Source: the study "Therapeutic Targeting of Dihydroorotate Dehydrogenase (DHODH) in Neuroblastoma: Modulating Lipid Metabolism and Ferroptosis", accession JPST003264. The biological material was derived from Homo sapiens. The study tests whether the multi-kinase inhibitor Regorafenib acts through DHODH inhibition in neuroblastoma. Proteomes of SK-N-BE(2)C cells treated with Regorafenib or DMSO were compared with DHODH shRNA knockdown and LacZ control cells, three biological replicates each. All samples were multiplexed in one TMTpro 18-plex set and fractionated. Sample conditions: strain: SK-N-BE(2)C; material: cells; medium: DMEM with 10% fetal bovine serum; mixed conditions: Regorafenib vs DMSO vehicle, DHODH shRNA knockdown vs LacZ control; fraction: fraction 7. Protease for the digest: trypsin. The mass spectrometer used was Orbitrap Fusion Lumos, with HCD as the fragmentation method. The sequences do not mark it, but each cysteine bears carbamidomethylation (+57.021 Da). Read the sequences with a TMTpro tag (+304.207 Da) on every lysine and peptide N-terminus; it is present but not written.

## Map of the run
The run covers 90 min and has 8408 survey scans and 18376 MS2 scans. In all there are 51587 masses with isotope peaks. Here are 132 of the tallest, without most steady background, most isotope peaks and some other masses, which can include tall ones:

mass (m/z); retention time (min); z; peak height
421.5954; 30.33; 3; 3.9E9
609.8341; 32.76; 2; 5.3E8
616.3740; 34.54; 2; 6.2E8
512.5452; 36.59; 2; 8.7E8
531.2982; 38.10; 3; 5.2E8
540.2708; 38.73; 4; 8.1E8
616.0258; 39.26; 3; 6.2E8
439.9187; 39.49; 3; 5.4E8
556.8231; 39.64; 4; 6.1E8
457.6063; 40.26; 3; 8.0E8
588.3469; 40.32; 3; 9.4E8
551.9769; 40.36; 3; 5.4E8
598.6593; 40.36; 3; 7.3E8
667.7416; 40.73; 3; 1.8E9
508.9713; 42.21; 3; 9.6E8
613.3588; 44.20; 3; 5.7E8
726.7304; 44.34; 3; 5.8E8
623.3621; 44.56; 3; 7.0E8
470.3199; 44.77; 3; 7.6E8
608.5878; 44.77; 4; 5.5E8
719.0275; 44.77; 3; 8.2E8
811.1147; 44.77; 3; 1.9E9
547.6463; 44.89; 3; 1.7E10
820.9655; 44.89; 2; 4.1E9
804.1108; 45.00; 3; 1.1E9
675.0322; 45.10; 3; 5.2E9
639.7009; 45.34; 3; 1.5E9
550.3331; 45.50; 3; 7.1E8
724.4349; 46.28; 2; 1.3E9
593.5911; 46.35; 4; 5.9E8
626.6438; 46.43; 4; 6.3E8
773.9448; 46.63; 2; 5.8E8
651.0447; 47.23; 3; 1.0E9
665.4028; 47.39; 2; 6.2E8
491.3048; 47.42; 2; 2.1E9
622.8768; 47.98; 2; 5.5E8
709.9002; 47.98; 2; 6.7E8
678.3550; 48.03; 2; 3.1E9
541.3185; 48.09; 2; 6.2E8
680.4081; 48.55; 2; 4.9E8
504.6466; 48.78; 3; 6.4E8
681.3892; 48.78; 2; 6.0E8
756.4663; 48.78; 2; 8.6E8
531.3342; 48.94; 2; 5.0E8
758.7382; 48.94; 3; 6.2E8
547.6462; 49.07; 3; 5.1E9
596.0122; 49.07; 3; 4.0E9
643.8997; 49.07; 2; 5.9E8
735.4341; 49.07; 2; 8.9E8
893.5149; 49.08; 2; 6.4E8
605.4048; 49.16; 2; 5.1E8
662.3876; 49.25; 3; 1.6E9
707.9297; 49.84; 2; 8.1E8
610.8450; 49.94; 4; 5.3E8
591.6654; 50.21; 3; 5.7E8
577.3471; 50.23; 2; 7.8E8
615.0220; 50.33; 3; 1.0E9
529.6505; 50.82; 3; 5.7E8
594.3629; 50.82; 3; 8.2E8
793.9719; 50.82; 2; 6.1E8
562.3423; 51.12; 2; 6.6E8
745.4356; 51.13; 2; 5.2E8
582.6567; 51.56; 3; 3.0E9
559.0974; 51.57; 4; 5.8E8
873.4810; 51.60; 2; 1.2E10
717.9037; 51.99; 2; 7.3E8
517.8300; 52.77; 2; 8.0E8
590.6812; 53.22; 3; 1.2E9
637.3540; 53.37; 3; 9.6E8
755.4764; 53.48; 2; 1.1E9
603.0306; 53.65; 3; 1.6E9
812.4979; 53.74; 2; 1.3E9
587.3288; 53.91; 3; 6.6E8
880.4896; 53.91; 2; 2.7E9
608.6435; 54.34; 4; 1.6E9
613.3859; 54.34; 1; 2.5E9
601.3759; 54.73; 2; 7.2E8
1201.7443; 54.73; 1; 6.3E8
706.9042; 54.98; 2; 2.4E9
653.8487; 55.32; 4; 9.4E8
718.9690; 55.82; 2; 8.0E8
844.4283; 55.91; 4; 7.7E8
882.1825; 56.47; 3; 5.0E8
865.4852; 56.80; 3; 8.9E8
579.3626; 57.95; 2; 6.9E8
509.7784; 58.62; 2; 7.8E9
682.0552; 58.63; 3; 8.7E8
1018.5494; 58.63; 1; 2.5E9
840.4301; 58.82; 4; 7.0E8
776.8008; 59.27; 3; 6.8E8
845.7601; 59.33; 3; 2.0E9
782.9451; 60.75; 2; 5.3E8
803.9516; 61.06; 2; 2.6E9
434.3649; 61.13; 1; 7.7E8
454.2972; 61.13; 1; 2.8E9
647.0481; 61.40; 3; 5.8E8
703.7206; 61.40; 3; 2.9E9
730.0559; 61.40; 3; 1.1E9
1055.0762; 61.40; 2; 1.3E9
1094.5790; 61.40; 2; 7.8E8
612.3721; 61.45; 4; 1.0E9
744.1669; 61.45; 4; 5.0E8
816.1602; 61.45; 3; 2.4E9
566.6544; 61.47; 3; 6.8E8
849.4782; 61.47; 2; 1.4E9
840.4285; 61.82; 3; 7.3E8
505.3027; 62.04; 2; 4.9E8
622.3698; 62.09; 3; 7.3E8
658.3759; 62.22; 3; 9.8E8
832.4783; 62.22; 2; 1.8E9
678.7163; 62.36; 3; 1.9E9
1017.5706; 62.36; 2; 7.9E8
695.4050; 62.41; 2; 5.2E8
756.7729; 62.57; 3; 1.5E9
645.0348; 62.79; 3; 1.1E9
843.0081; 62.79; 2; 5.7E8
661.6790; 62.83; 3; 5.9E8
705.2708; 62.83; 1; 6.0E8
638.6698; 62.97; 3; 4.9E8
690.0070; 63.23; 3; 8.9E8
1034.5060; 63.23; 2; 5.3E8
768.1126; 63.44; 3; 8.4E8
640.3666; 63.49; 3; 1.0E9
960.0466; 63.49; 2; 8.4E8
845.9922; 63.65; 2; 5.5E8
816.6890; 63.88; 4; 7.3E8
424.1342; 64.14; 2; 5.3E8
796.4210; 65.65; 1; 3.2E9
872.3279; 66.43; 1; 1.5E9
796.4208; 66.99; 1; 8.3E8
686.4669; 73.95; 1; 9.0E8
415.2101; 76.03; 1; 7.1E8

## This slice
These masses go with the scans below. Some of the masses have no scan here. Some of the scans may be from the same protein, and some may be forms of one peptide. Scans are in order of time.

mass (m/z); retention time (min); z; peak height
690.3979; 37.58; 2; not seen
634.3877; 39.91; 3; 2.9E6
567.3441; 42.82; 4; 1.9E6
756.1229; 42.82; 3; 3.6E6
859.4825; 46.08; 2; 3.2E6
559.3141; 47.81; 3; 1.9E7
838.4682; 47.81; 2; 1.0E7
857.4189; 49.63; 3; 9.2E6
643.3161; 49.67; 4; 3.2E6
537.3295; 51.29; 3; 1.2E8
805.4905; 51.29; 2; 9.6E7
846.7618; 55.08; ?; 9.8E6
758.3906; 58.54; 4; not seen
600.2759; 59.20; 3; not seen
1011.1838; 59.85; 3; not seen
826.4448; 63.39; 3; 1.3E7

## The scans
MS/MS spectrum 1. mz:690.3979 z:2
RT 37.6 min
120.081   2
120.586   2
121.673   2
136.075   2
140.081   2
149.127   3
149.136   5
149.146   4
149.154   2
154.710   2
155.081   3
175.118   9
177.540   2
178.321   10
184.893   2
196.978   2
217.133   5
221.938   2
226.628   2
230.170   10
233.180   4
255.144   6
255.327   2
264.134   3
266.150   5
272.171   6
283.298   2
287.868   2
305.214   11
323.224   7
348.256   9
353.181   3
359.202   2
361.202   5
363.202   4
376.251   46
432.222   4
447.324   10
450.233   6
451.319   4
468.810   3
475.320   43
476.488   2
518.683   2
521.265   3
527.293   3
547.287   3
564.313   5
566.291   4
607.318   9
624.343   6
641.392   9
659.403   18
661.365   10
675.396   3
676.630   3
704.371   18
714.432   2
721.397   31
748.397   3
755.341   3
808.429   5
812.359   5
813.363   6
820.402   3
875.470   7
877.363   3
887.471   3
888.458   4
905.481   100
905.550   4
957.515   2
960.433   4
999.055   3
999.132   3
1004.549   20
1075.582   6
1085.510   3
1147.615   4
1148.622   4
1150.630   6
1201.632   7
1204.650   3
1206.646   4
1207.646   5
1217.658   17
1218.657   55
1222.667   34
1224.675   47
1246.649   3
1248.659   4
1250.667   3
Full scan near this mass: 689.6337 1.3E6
Peak identities: 175.12: y1+ +R, 272.17: y2+ +P, 359.20: y3+ +S, 527.29: y5+ +PA, 624.34: y6+ +P, 721.40: y7+ +P, 361.20: y7++, 808.43: y8+ +S, 905.48: y9+ +P, 1004.55: y10+ +V, 376.25: b1+ +A, 475.32: b2+ +V, 659.40: b4+ +PS, 255.14: y2-NH3+, 607.32: y6-NH3+, 704.37: y7-NH3+, 887.47: y9-H2O+, 888.46: y9-NH3+, 641.39: b4-H2O+, 348.26: a1+, 447.32: a2+, 266.15: int. PPA, 353.18: int. PPAS, 363.20: int. PPPA, 450.23: int. PPPAS, 547.29: int. PSPPPA, 305.21: tag ion
Sequences that fit:
  AVPSPPPASPR 99%
Source protein: Serine protease HTRA2, mitochondrial (HTRA2, O43464)

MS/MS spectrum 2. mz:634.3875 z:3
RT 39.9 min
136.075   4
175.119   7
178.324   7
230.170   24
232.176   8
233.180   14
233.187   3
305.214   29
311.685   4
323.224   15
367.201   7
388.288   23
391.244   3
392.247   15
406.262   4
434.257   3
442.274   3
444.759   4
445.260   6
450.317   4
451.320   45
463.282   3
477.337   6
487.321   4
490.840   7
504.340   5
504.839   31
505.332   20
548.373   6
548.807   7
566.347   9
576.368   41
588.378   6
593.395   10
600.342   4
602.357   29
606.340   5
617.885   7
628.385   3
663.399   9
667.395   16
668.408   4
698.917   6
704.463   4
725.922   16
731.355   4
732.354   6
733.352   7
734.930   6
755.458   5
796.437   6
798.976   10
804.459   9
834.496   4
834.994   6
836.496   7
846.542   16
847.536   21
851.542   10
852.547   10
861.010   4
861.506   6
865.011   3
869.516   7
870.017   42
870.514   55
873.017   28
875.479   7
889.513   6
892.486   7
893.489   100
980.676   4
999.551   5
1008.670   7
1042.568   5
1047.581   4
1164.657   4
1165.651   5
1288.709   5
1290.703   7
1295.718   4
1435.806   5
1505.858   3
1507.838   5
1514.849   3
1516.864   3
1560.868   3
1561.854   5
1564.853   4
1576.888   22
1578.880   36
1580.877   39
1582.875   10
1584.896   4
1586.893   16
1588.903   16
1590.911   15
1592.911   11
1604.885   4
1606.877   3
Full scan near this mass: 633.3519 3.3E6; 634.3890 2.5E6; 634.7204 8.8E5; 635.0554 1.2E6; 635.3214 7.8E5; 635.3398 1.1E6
Peak identities: 451.32: y1+ +K, 566.35: y2+ +D, 667.40: y3+ +T, 796.44: y4+ +E, 893.49: y5+ +P, 663.40: y6++ +K, 698.92: y7++ +A, 755.46: y8++ +L, 392.25: b1+ +S, 505.33: b2+ +L, 576.37: b3+ +A, 1008.67: b4+ +K, 504.84: b4++, 617.89: b6++ +PE, 668.41: b7++ +T, 725.92: b8++ +D, 875.48: y5-H2O+, 487.32: b2-H2O+, 477.34: a2+, 548.37: a3+, 980.68: a4+, 628.39: parent-H2O+++, 305.21: tag ion
Sequences that fit:
  SLAKPETDK 99%
Source protein: Nuclear autoantigenic sperm protein (NASP, P49321)

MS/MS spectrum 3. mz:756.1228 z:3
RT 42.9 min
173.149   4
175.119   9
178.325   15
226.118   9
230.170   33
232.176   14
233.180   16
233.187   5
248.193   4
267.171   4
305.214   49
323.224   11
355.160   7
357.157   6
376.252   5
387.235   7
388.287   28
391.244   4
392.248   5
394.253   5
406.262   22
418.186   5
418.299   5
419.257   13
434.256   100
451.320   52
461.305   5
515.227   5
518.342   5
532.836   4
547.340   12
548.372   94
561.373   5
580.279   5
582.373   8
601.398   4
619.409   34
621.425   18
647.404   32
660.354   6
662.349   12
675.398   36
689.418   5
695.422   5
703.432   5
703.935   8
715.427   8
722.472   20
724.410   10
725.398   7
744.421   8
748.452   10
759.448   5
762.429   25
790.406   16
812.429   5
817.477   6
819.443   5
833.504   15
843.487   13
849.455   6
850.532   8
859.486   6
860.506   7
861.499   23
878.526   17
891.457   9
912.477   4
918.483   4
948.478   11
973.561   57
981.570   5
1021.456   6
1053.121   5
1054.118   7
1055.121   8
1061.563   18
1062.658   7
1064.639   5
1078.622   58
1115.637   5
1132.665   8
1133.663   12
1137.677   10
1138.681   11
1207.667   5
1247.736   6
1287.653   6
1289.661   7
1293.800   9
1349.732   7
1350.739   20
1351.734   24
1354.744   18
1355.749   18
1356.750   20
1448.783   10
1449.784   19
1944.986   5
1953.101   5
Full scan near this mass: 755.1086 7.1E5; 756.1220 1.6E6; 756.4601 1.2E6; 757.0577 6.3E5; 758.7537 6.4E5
Peak identities: 451.32: y1+ +K, 548.37: y2+ +P, 619.41: y3+ +A, 748.45: y4+ +E, 973.56: y6+ +PQ, 703.43: y7++ +K, 434.26: b1+ +E, 547.34: b2+ +L, 675.40: b3+ +Q, 762.43: b4+ +S, 861.50: b5+ +V, 1293.80: b6+ +K, 647.40: b6++, 601.40: y3-H2O+, 859.49: y5-NH3+, 744.42: b4-H2O+, 843.49: b5-H2O+, 406.26: a1+, 833.50: a5+, 355.16: int. PQE, 305.21: tag ion
Sequences that fit:
  ELQSVKPQEAPK 99%
Source protein: G-patch domain and KOW motifs-containing protein (GPKOW, Q92917)
Likely interfering peptide: AALEQPCEGSLTRPK (3+), giving 689.42: b4+, 817.48: b5+, 1062.66: y7+, 1351.73: y9+, 1448.78: y10+

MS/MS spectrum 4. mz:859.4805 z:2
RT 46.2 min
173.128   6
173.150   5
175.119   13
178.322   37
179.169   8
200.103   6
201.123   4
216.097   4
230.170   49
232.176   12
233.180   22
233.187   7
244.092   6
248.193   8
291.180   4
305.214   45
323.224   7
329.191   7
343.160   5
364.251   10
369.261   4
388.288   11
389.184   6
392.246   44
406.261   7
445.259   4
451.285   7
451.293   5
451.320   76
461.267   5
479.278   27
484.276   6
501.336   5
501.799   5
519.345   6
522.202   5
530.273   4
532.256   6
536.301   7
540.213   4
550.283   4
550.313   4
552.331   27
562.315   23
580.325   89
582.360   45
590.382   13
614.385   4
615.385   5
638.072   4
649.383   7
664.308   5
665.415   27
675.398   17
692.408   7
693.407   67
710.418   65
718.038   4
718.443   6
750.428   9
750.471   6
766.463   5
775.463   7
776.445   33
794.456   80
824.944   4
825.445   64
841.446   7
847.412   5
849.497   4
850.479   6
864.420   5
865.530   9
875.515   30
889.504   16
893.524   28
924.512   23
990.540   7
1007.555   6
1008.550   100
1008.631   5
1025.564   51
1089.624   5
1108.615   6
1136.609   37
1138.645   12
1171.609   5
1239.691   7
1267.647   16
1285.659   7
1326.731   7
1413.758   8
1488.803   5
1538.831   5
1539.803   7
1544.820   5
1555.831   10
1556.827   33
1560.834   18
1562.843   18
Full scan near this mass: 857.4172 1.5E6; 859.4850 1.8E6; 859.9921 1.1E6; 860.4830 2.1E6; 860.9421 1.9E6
Peak identities: 451.32: y1+ +K, 582.36: y2+ +M, 710.42: y3+ +Q, 825.45: y4+ +D, 924.51: y5+ +V, 1025.56: y6+ +T, 1138.65: y7+ +I, 1239.69: y8+ +T, 1326.73: y9+ +S, 392.25: b1+ +S, 479.28: b2+ +S, 580.33: b3+ +T, 693.41: b4+ +I, 794.46: b5+ +T, 893.52: b6+ +V, 1008.55: b7+ +D, 1136.61: b8+ +Q, 1267.65: b9+ +M, 692.41: y3-H2O+, 1007.56: y6-H2O+, 461.27: b2-H2O+, 562.32: b3-H2O+, 675.40: b4-H2O+, 776.45: b5-H2O+, 875.52: b6-H2O+, 990.54: b7-H2O+, 364.25: a1+, 451.29: a2+, 552.33: a3+, 665.42: a4+, 766.46: a5+, 865.53: a6+, 1108.62: a8+, 850.48: parent-H2O++, 173.13: int. TV-CO, 201.12: int. TV, 216.10: int. DQ-CO, 244.09: int. DQ, 343.16: int. VDQ, 305.21: tag ion
Sequences that fit:
  SSTITVDQMK 99%
Source protein: Programmed cell death protein 4 (PDCD4, Q53EL6)

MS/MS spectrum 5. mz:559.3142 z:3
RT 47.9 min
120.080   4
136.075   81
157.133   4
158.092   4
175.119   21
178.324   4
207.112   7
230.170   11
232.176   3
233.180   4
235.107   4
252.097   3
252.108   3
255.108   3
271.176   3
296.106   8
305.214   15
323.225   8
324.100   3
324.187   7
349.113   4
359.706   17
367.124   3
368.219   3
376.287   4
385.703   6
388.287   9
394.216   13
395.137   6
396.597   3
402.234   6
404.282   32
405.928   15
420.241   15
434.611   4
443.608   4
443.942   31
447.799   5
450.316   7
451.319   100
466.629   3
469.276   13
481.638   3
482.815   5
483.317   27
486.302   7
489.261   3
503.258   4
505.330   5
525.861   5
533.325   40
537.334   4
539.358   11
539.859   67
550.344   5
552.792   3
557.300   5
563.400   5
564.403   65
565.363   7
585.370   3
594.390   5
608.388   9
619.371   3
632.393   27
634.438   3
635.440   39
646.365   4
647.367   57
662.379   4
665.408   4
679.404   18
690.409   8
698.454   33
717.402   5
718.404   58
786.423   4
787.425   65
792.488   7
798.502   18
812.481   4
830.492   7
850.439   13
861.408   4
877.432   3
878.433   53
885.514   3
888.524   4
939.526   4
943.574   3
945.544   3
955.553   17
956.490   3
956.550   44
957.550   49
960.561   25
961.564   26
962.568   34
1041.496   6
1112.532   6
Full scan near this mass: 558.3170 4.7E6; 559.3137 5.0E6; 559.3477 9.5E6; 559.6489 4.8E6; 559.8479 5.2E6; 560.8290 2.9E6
Peak identities: 451.32: y1+ +K, 564.40: y2+ +L, 635.44: y3+ +A, 798.50: y4+ +Y, 404.28: b1+ +V, 533.33: b2+ +E, 647.37: b3+ +N, 718.40: b4+ +A, 878.43: b5+ +C, 1041.50: b6+ +Y, 1112.53: b7+ +A, 861.41: b5-NH3+, 376.29: a1+, 505.33: a2+, 619.37: a3+, 690.41: a4+, 850.44: a5+, 395.14: int. ACY, 136.08: immonium Y, 305.21: tag ion
Sequences that fit:
  VENACYALK 99%
Source protein: Translin-associated protein X (TSNAX, Q99598)

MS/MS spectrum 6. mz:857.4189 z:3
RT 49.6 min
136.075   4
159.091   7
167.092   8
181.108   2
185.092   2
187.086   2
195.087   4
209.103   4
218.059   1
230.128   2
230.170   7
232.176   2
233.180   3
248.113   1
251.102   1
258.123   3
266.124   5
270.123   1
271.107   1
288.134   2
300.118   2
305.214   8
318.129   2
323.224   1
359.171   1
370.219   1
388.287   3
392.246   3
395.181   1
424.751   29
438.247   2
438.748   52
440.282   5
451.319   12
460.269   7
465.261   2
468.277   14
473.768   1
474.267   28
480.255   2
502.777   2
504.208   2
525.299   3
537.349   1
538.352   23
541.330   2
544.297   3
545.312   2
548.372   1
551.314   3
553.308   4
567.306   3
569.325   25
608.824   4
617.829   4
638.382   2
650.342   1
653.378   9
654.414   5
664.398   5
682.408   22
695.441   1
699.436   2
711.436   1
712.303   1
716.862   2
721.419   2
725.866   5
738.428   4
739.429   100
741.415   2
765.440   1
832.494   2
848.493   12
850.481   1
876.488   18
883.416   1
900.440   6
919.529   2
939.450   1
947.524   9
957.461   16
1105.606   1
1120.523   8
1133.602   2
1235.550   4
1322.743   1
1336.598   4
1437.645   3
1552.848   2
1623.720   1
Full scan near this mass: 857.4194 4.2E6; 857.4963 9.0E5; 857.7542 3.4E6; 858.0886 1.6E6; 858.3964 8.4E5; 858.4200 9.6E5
Peak identities: 451.32: y1+ +K, 538.35: y2+ +S, 653.38: y3+ +D, 900.44: y5+ +CS, 957.46: y6+ +G, 1120.52: y7+ +Y, 1235.55: y8+ +D, 1336.60: y9+ +T, 1437.65: y10+ +T, 1623.72: y11+ +W, 468.28: b1+ +Y, 569.33: b2+ +T, 682.41: b3+ +I, 739.43: b4+ +G, 876.49: b5+ +H, 438.75: b5++, 947.52: b6+ +A, 474.27: b6++, 1133.60: b7+ +W, 567.31: b7++, 617.83: b8++ +T, 725.87: b10++ +TD, 883.42: y5-NH3+, 939.45: y6-H2O+, 551.31: b2-H2O+, 664.40: b3-H2O+, 721.42: b4-H2O+, 465.26: b6-H2O++, 608.82: b8-H2O++, 716.86: b10-H2O++, 440.28: a1+, 541.33: a2+, 654.41: a3+, 711.44: a4+, 848.49: a5+, 919.53: a6+, 1105.61: a7+, 167.09: int. GH-CO, 181.11: int. HA-CO, 195.09: int. GH, 209.10: int. HA, 218.06: int. GC, 230.13: int. AW-CO, 258.12: int. AW, 266.12: int. GHA, 270.12: int. WT-H2O, 288.13: int. WT, 300.12: int. TTD-H2O, 318.13: int. TTD, 359.17: int. AWT, 395.18: int. HAW, 504.21: int. WTTD, 136.08: immonium Y, 159.09: immonium W, 305.21: tag ion
Sequences that fit:
  YTIGHAWTTDYGCSDSK 99%
Source protein: Prolyl endopeptidase (PREP, P48147)

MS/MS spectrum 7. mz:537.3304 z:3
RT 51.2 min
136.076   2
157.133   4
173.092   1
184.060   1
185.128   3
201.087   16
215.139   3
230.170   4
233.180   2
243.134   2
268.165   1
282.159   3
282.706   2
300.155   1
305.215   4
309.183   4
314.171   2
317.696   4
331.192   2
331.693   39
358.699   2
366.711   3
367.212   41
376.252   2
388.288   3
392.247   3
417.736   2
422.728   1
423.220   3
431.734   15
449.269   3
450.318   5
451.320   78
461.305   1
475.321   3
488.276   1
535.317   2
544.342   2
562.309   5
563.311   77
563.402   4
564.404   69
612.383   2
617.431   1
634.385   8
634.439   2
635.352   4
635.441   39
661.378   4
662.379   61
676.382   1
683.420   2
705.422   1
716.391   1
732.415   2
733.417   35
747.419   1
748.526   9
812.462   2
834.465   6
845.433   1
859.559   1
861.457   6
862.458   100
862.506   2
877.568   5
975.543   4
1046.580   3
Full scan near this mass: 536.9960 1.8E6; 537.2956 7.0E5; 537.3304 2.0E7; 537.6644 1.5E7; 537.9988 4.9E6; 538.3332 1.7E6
Peak identities: 451.32: y1+ +K, 564.40: y2+ +L, 282.71: y2++, 635.44: y3+ +A, 748.53: y4+ +L, 877.57: y5+ +E, 392.25: b1+ +S, 449.27: b2+ +G, 563.31: b3+ +N, 662.38: b4+ +V, 733.42: b5+ +A, 862.46: b6+ +E, 975.54: b7+ +L, 1046.58: b8+ +A, 617.43: y3-H2O+, 859.56: y5-H2O+, 716.39: b5-NH3+, 845.43: b6-NH3+, 535.32: a3+, 634.39: a4+, 705.42: a5+, 834.47: a6+, 157.13: int. LA-CO, 173.09: int. AE-CO, 185.13: int. LA, 201.09: int. AE, 215.14: int. EL-CO, 243.13: int. EL, 300.16: int. VAE, 314.17: int. AEL, 305.22: tag ion
Sequences that fit:
  SGNVAELALK 99%
Source protein: Nuclear autoantigenic sperm protein (NASP, P49321)

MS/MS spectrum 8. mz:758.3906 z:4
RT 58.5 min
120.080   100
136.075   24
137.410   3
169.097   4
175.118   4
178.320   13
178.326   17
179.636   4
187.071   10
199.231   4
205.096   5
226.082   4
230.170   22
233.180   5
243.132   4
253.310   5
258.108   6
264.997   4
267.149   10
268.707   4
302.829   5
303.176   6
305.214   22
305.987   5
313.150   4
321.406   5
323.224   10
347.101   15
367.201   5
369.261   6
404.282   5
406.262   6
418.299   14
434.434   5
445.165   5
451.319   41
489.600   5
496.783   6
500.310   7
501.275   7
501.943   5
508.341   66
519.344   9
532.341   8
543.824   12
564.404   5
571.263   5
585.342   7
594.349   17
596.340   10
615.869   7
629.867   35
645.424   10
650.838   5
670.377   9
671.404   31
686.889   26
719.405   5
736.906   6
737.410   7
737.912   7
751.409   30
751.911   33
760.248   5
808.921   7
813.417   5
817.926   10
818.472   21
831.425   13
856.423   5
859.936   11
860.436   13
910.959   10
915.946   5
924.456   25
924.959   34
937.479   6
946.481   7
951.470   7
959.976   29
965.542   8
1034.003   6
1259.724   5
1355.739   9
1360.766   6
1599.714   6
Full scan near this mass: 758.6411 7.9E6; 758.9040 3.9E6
Peak identities: 451.32: y1+ +K, 508.34: y2+ +G, 671.40: y3+ +Y, 818.47: y4+ +F, 965.54: y5+ +F, 369.26: b1++ +K, 543.82: b4++ +YGE, 594.35: b5++ +T, 629.87: b6++ +A, 686.89: b7++ +N, 751.41: b8++ +E, 831.43: b9++ +C, 859.94: b10++ +G, 924.46: b11++ +E, 959.98: b12++ +A, 585.34: b5-H2O++, 1355.74: b7-NH3+, 915.95: b11-NH3++, 951.47: b12-NH3++, 187.07: int. GE, 258.11: int. GEA, 347.10: int. ECG, 120.08: immonium F, 136.08: immonium Y, 305.21: tag ion, 751.91: b8++ 13C, 860.44: b10++ 13C, 924.96: b11++ 13C
Sequences that fit:
  KYGETANECGEAFFFYGK 99%
Source protein: Nuclear autoantigenic sperm protein (NASP, P49321)

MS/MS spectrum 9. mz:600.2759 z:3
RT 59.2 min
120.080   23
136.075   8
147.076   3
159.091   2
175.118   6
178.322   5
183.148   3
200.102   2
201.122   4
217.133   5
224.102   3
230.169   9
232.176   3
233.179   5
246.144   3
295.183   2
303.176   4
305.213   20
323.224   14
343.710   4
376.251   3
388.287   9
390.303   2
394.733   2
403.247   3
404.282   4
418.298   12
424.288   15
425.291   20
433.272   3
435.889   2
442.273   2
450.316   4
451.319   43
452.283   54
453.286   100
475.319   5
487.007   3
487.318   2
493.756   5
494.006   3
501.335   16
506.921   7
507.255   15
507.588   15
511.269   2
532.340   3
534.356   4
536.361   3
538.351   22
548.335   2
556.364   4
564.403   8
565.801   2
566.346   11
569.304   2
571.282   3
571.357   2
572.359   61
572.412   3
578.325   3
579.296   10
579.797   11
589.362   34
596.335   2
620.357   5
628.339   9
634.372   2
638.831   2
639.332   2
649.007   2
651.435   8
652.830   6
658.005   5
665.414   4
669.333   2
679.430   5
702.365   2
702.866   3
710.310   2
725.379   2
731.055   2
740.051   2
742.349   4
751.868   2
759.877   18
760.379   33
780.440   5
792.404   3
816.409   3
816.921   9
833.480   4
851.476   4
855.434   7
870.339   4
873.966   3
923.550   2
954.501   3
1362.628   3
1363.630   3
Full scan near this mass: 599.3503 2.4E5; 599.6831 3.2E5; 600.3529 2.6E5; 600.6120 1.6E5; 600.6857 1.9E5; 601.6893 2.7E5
Peak identities: 175.12: y1+ +R, 303.18: y2+ +Q, 710.31: y5+ +YED, 870.34: y6+ +C, 669.33: b3+ +GFC, 816.41: b4+ +F, 120.08: immonium F, 136.08: immonium Y, 305.21: tag ion
Sequences that fit:
  GFCFLCYEDQR 50%
Source protein: RNA-binding motif protein, X-linked 2 (RBMX2, Q9Y388), if the peptide is right

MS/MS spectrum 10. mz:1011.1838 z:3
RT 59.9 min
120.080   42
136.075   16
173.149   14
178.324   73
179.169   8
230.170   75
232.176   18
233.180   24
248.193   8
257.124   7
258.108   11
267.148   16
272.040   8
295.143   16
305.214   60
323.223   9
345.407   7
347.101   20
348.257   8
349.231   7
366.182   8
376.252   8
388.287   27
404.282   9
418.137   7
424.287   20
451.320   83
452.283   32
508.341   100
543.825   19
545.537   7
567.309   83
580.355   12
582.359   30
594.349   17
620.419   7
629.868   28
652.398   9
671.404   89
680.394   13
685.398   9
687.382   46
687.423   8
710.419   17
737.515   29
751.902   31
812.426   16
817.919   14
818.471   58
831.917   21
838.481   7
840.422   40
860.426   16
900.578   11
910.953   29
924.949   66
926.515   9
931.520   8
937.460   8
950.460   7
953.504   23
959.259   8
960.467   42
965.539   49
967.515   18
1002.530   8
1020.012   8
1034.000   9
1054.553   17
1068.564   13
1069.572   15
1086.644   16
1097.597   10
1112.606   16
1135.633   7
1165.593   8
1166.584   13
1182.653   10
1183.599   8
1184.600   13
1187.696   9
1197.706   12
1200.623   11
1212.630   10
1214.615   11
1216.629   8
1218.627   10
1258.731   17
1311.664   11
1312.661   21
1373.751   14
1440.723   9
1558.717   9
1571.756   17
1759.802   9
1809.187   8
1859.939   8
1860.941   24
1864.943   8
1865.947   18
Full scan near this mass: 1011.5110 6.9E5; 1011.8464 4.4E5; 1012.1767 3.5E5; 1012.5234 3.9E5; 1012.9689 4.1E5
Against scan 8, this peptide measures about 1.00 Da heavier. The peaks in common include that scan's b4++, b5++, b6++, y1+, y2+, y3+, y4+ and y5+. Moved by the same mass, divided by the ion's charge: that scan's b7++ to 687.38, b8++ to 751.90, b9++ to 831.92, b10++ to 860.43, b11++ to 924.95.
Peak identities: 451.32: y1+ +K, 508.34: y2+ +G, 671.40: y3+ +Y, 818.47: y4+ +F, 965.54: y5+ +F, 1112.61: y6+ +F, 737.52: b1+ +K, 900.58: b2+ +Y, 1086.64: b4+ +GE, 543.83: b4++, 1187.70: b5+ +T, 594.35: b5++, 1258.73: b6+ +A, 629.87: b6++, 1373.75: b7+ +N[Deamidated], 687.38: b7++, 751.90: b8++ +E, 831.92: b9++ +C, 860.43: b10++ +G, 924.95: b11++ +E, 960.47: b12++ +A, 1034.00: b13++ +F, 258.11: int. GEA, 267.15: int. FF-CO, 295.14: int. FF, 347.10: int. ECG, 366.18: int. AFF, 418.14: int. CGEA, 120.08: immonium F, 136.08: immonium Y, 305.21: tag ion
Sequences that fit:
  KYGETAN[Deamidated]ECGEAFFFYGK 99%
Source protein: Nuclear autoantigenic sperm protein (NASP, P49321)

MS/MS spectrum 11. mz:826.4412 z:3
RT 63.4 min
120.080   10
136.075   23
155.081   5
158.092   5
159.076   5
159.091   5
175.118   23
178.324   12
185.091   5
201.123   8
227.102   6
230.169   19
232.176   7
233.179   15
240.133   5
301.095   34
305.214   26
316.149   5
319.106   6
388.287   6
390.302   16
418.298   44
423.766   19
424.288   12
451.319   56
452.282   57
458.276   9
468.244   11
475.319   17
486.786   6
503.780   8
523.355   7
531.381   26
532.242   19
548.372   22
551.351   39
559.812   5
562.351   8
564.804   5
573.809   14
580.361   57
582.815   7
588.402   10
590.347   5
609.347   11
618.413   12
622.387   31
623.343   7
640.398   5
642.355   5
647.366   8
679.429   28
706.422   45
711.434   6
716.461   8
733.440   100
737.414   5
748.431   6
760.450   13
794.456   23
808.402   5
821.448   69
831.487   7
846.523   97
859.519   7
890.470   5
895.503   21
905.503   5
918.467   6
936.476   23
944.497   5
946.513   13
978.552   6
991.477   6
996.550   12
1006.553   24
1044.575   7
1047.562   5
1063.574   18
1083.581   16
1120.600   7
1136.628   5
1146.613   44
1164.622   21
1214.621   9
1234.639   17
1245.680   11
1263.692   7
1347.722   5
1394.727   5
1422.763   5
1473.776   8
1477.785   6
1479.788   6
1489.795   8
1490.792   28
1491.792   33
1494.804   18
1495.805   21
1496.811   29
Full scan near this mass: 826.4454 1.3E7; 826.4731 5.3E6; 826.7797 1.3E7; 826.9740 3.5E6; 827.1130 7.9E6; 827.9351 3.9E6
Peak identities: 451.32: y1+ +K, 580.36: y2+ +E, 679.43: y3+ +V, 794.46: y4+ +D, 895.50: y5+ +T, 996.55: y6+ +T, 1083.58: y7+ +S, 1214.62: y8+ +M, 418.30: b1+ +L, 531.38: b2+ +L, 618.41: b3+ +S, 733.44: b4+ +D, 846.52: b5+ +L, 1006.55: b6+ +C, 1063.57: b7+ +G, 1164.62: b8+ +T, 1263.69: b9+ +V, 1394.73: b10+ +M, 562.35: y2-H2O+, 1146.61: b8-H2O+, 1245.68: b9-H2O+, 390.30: a1+, 978.55: a6+, 1136.63: a8+, 301.10: int. CGT-H2O, 316.15: int. LSD, 319.11: int. CGT, 305.21: tag ion
Sequences that fit:
  LLSDLCGTVMSTTDVEK 99%
Source protein: Programmed cell death protein 4 (PDCD4, Q53EL6)

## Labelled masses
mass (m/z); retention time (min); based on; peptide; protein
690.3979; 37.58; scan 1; AVPSPPPASPR; HTRA2
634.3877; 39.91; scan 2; SLAKPETDK; NASP
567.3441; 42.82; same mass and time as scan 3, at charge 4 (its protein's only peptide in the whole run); ELQSVKPQEAPK; GPKOW (rests on one peptide)
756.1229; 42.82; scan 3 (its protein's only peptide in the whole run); ELQSVKPQEAPK; GPKOW (rests on one peptide)
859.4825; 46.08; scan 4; SSTITVDQMK; PDCD4
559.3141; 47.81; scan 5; VENACYALK; TSNAX
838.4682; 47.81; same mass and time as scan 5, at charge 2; VENACYALK; TSNAX
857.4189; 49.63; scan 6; YTIGHAWTTDYGCSDSK; PREP
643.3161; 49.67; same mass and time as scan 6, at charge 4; YTIGHAWTTDYGCSDSK; PREP
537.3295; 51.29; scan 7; SGNVAELALK; NASP
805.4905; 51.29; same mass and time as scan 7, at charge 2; SGNVAELALK; NASP
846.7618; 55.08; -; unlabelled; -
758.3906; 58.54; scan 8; KYGETANECGEAFFFYGK; NASP
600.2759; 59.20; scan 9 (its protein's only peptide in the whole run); GFCFLCYEDQR (uncertain); RBMX2, if the peptide is right (rests on one peptide)
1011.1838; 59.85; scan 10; KYGETAN[Deamidated]ECGEAFFFYGK; NASP
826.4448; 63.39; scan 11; LLSDLCGTVMSTTDVEK; PDCD4

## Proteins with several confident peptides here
- Scans 2, 7, 8 and 10: 3 peptides of Nuclear autoantigenic sperm protein (NASP, P49321). These scans cover residues 76-93, 164-172 and 662-671 of its 788 residues.
- Scans 4 and 11: 2 peptides of Programmed cell death protein 4 (PDCD4, Q53EL6). These scans cover residues 222-238 and 393-402 of its 469 residues.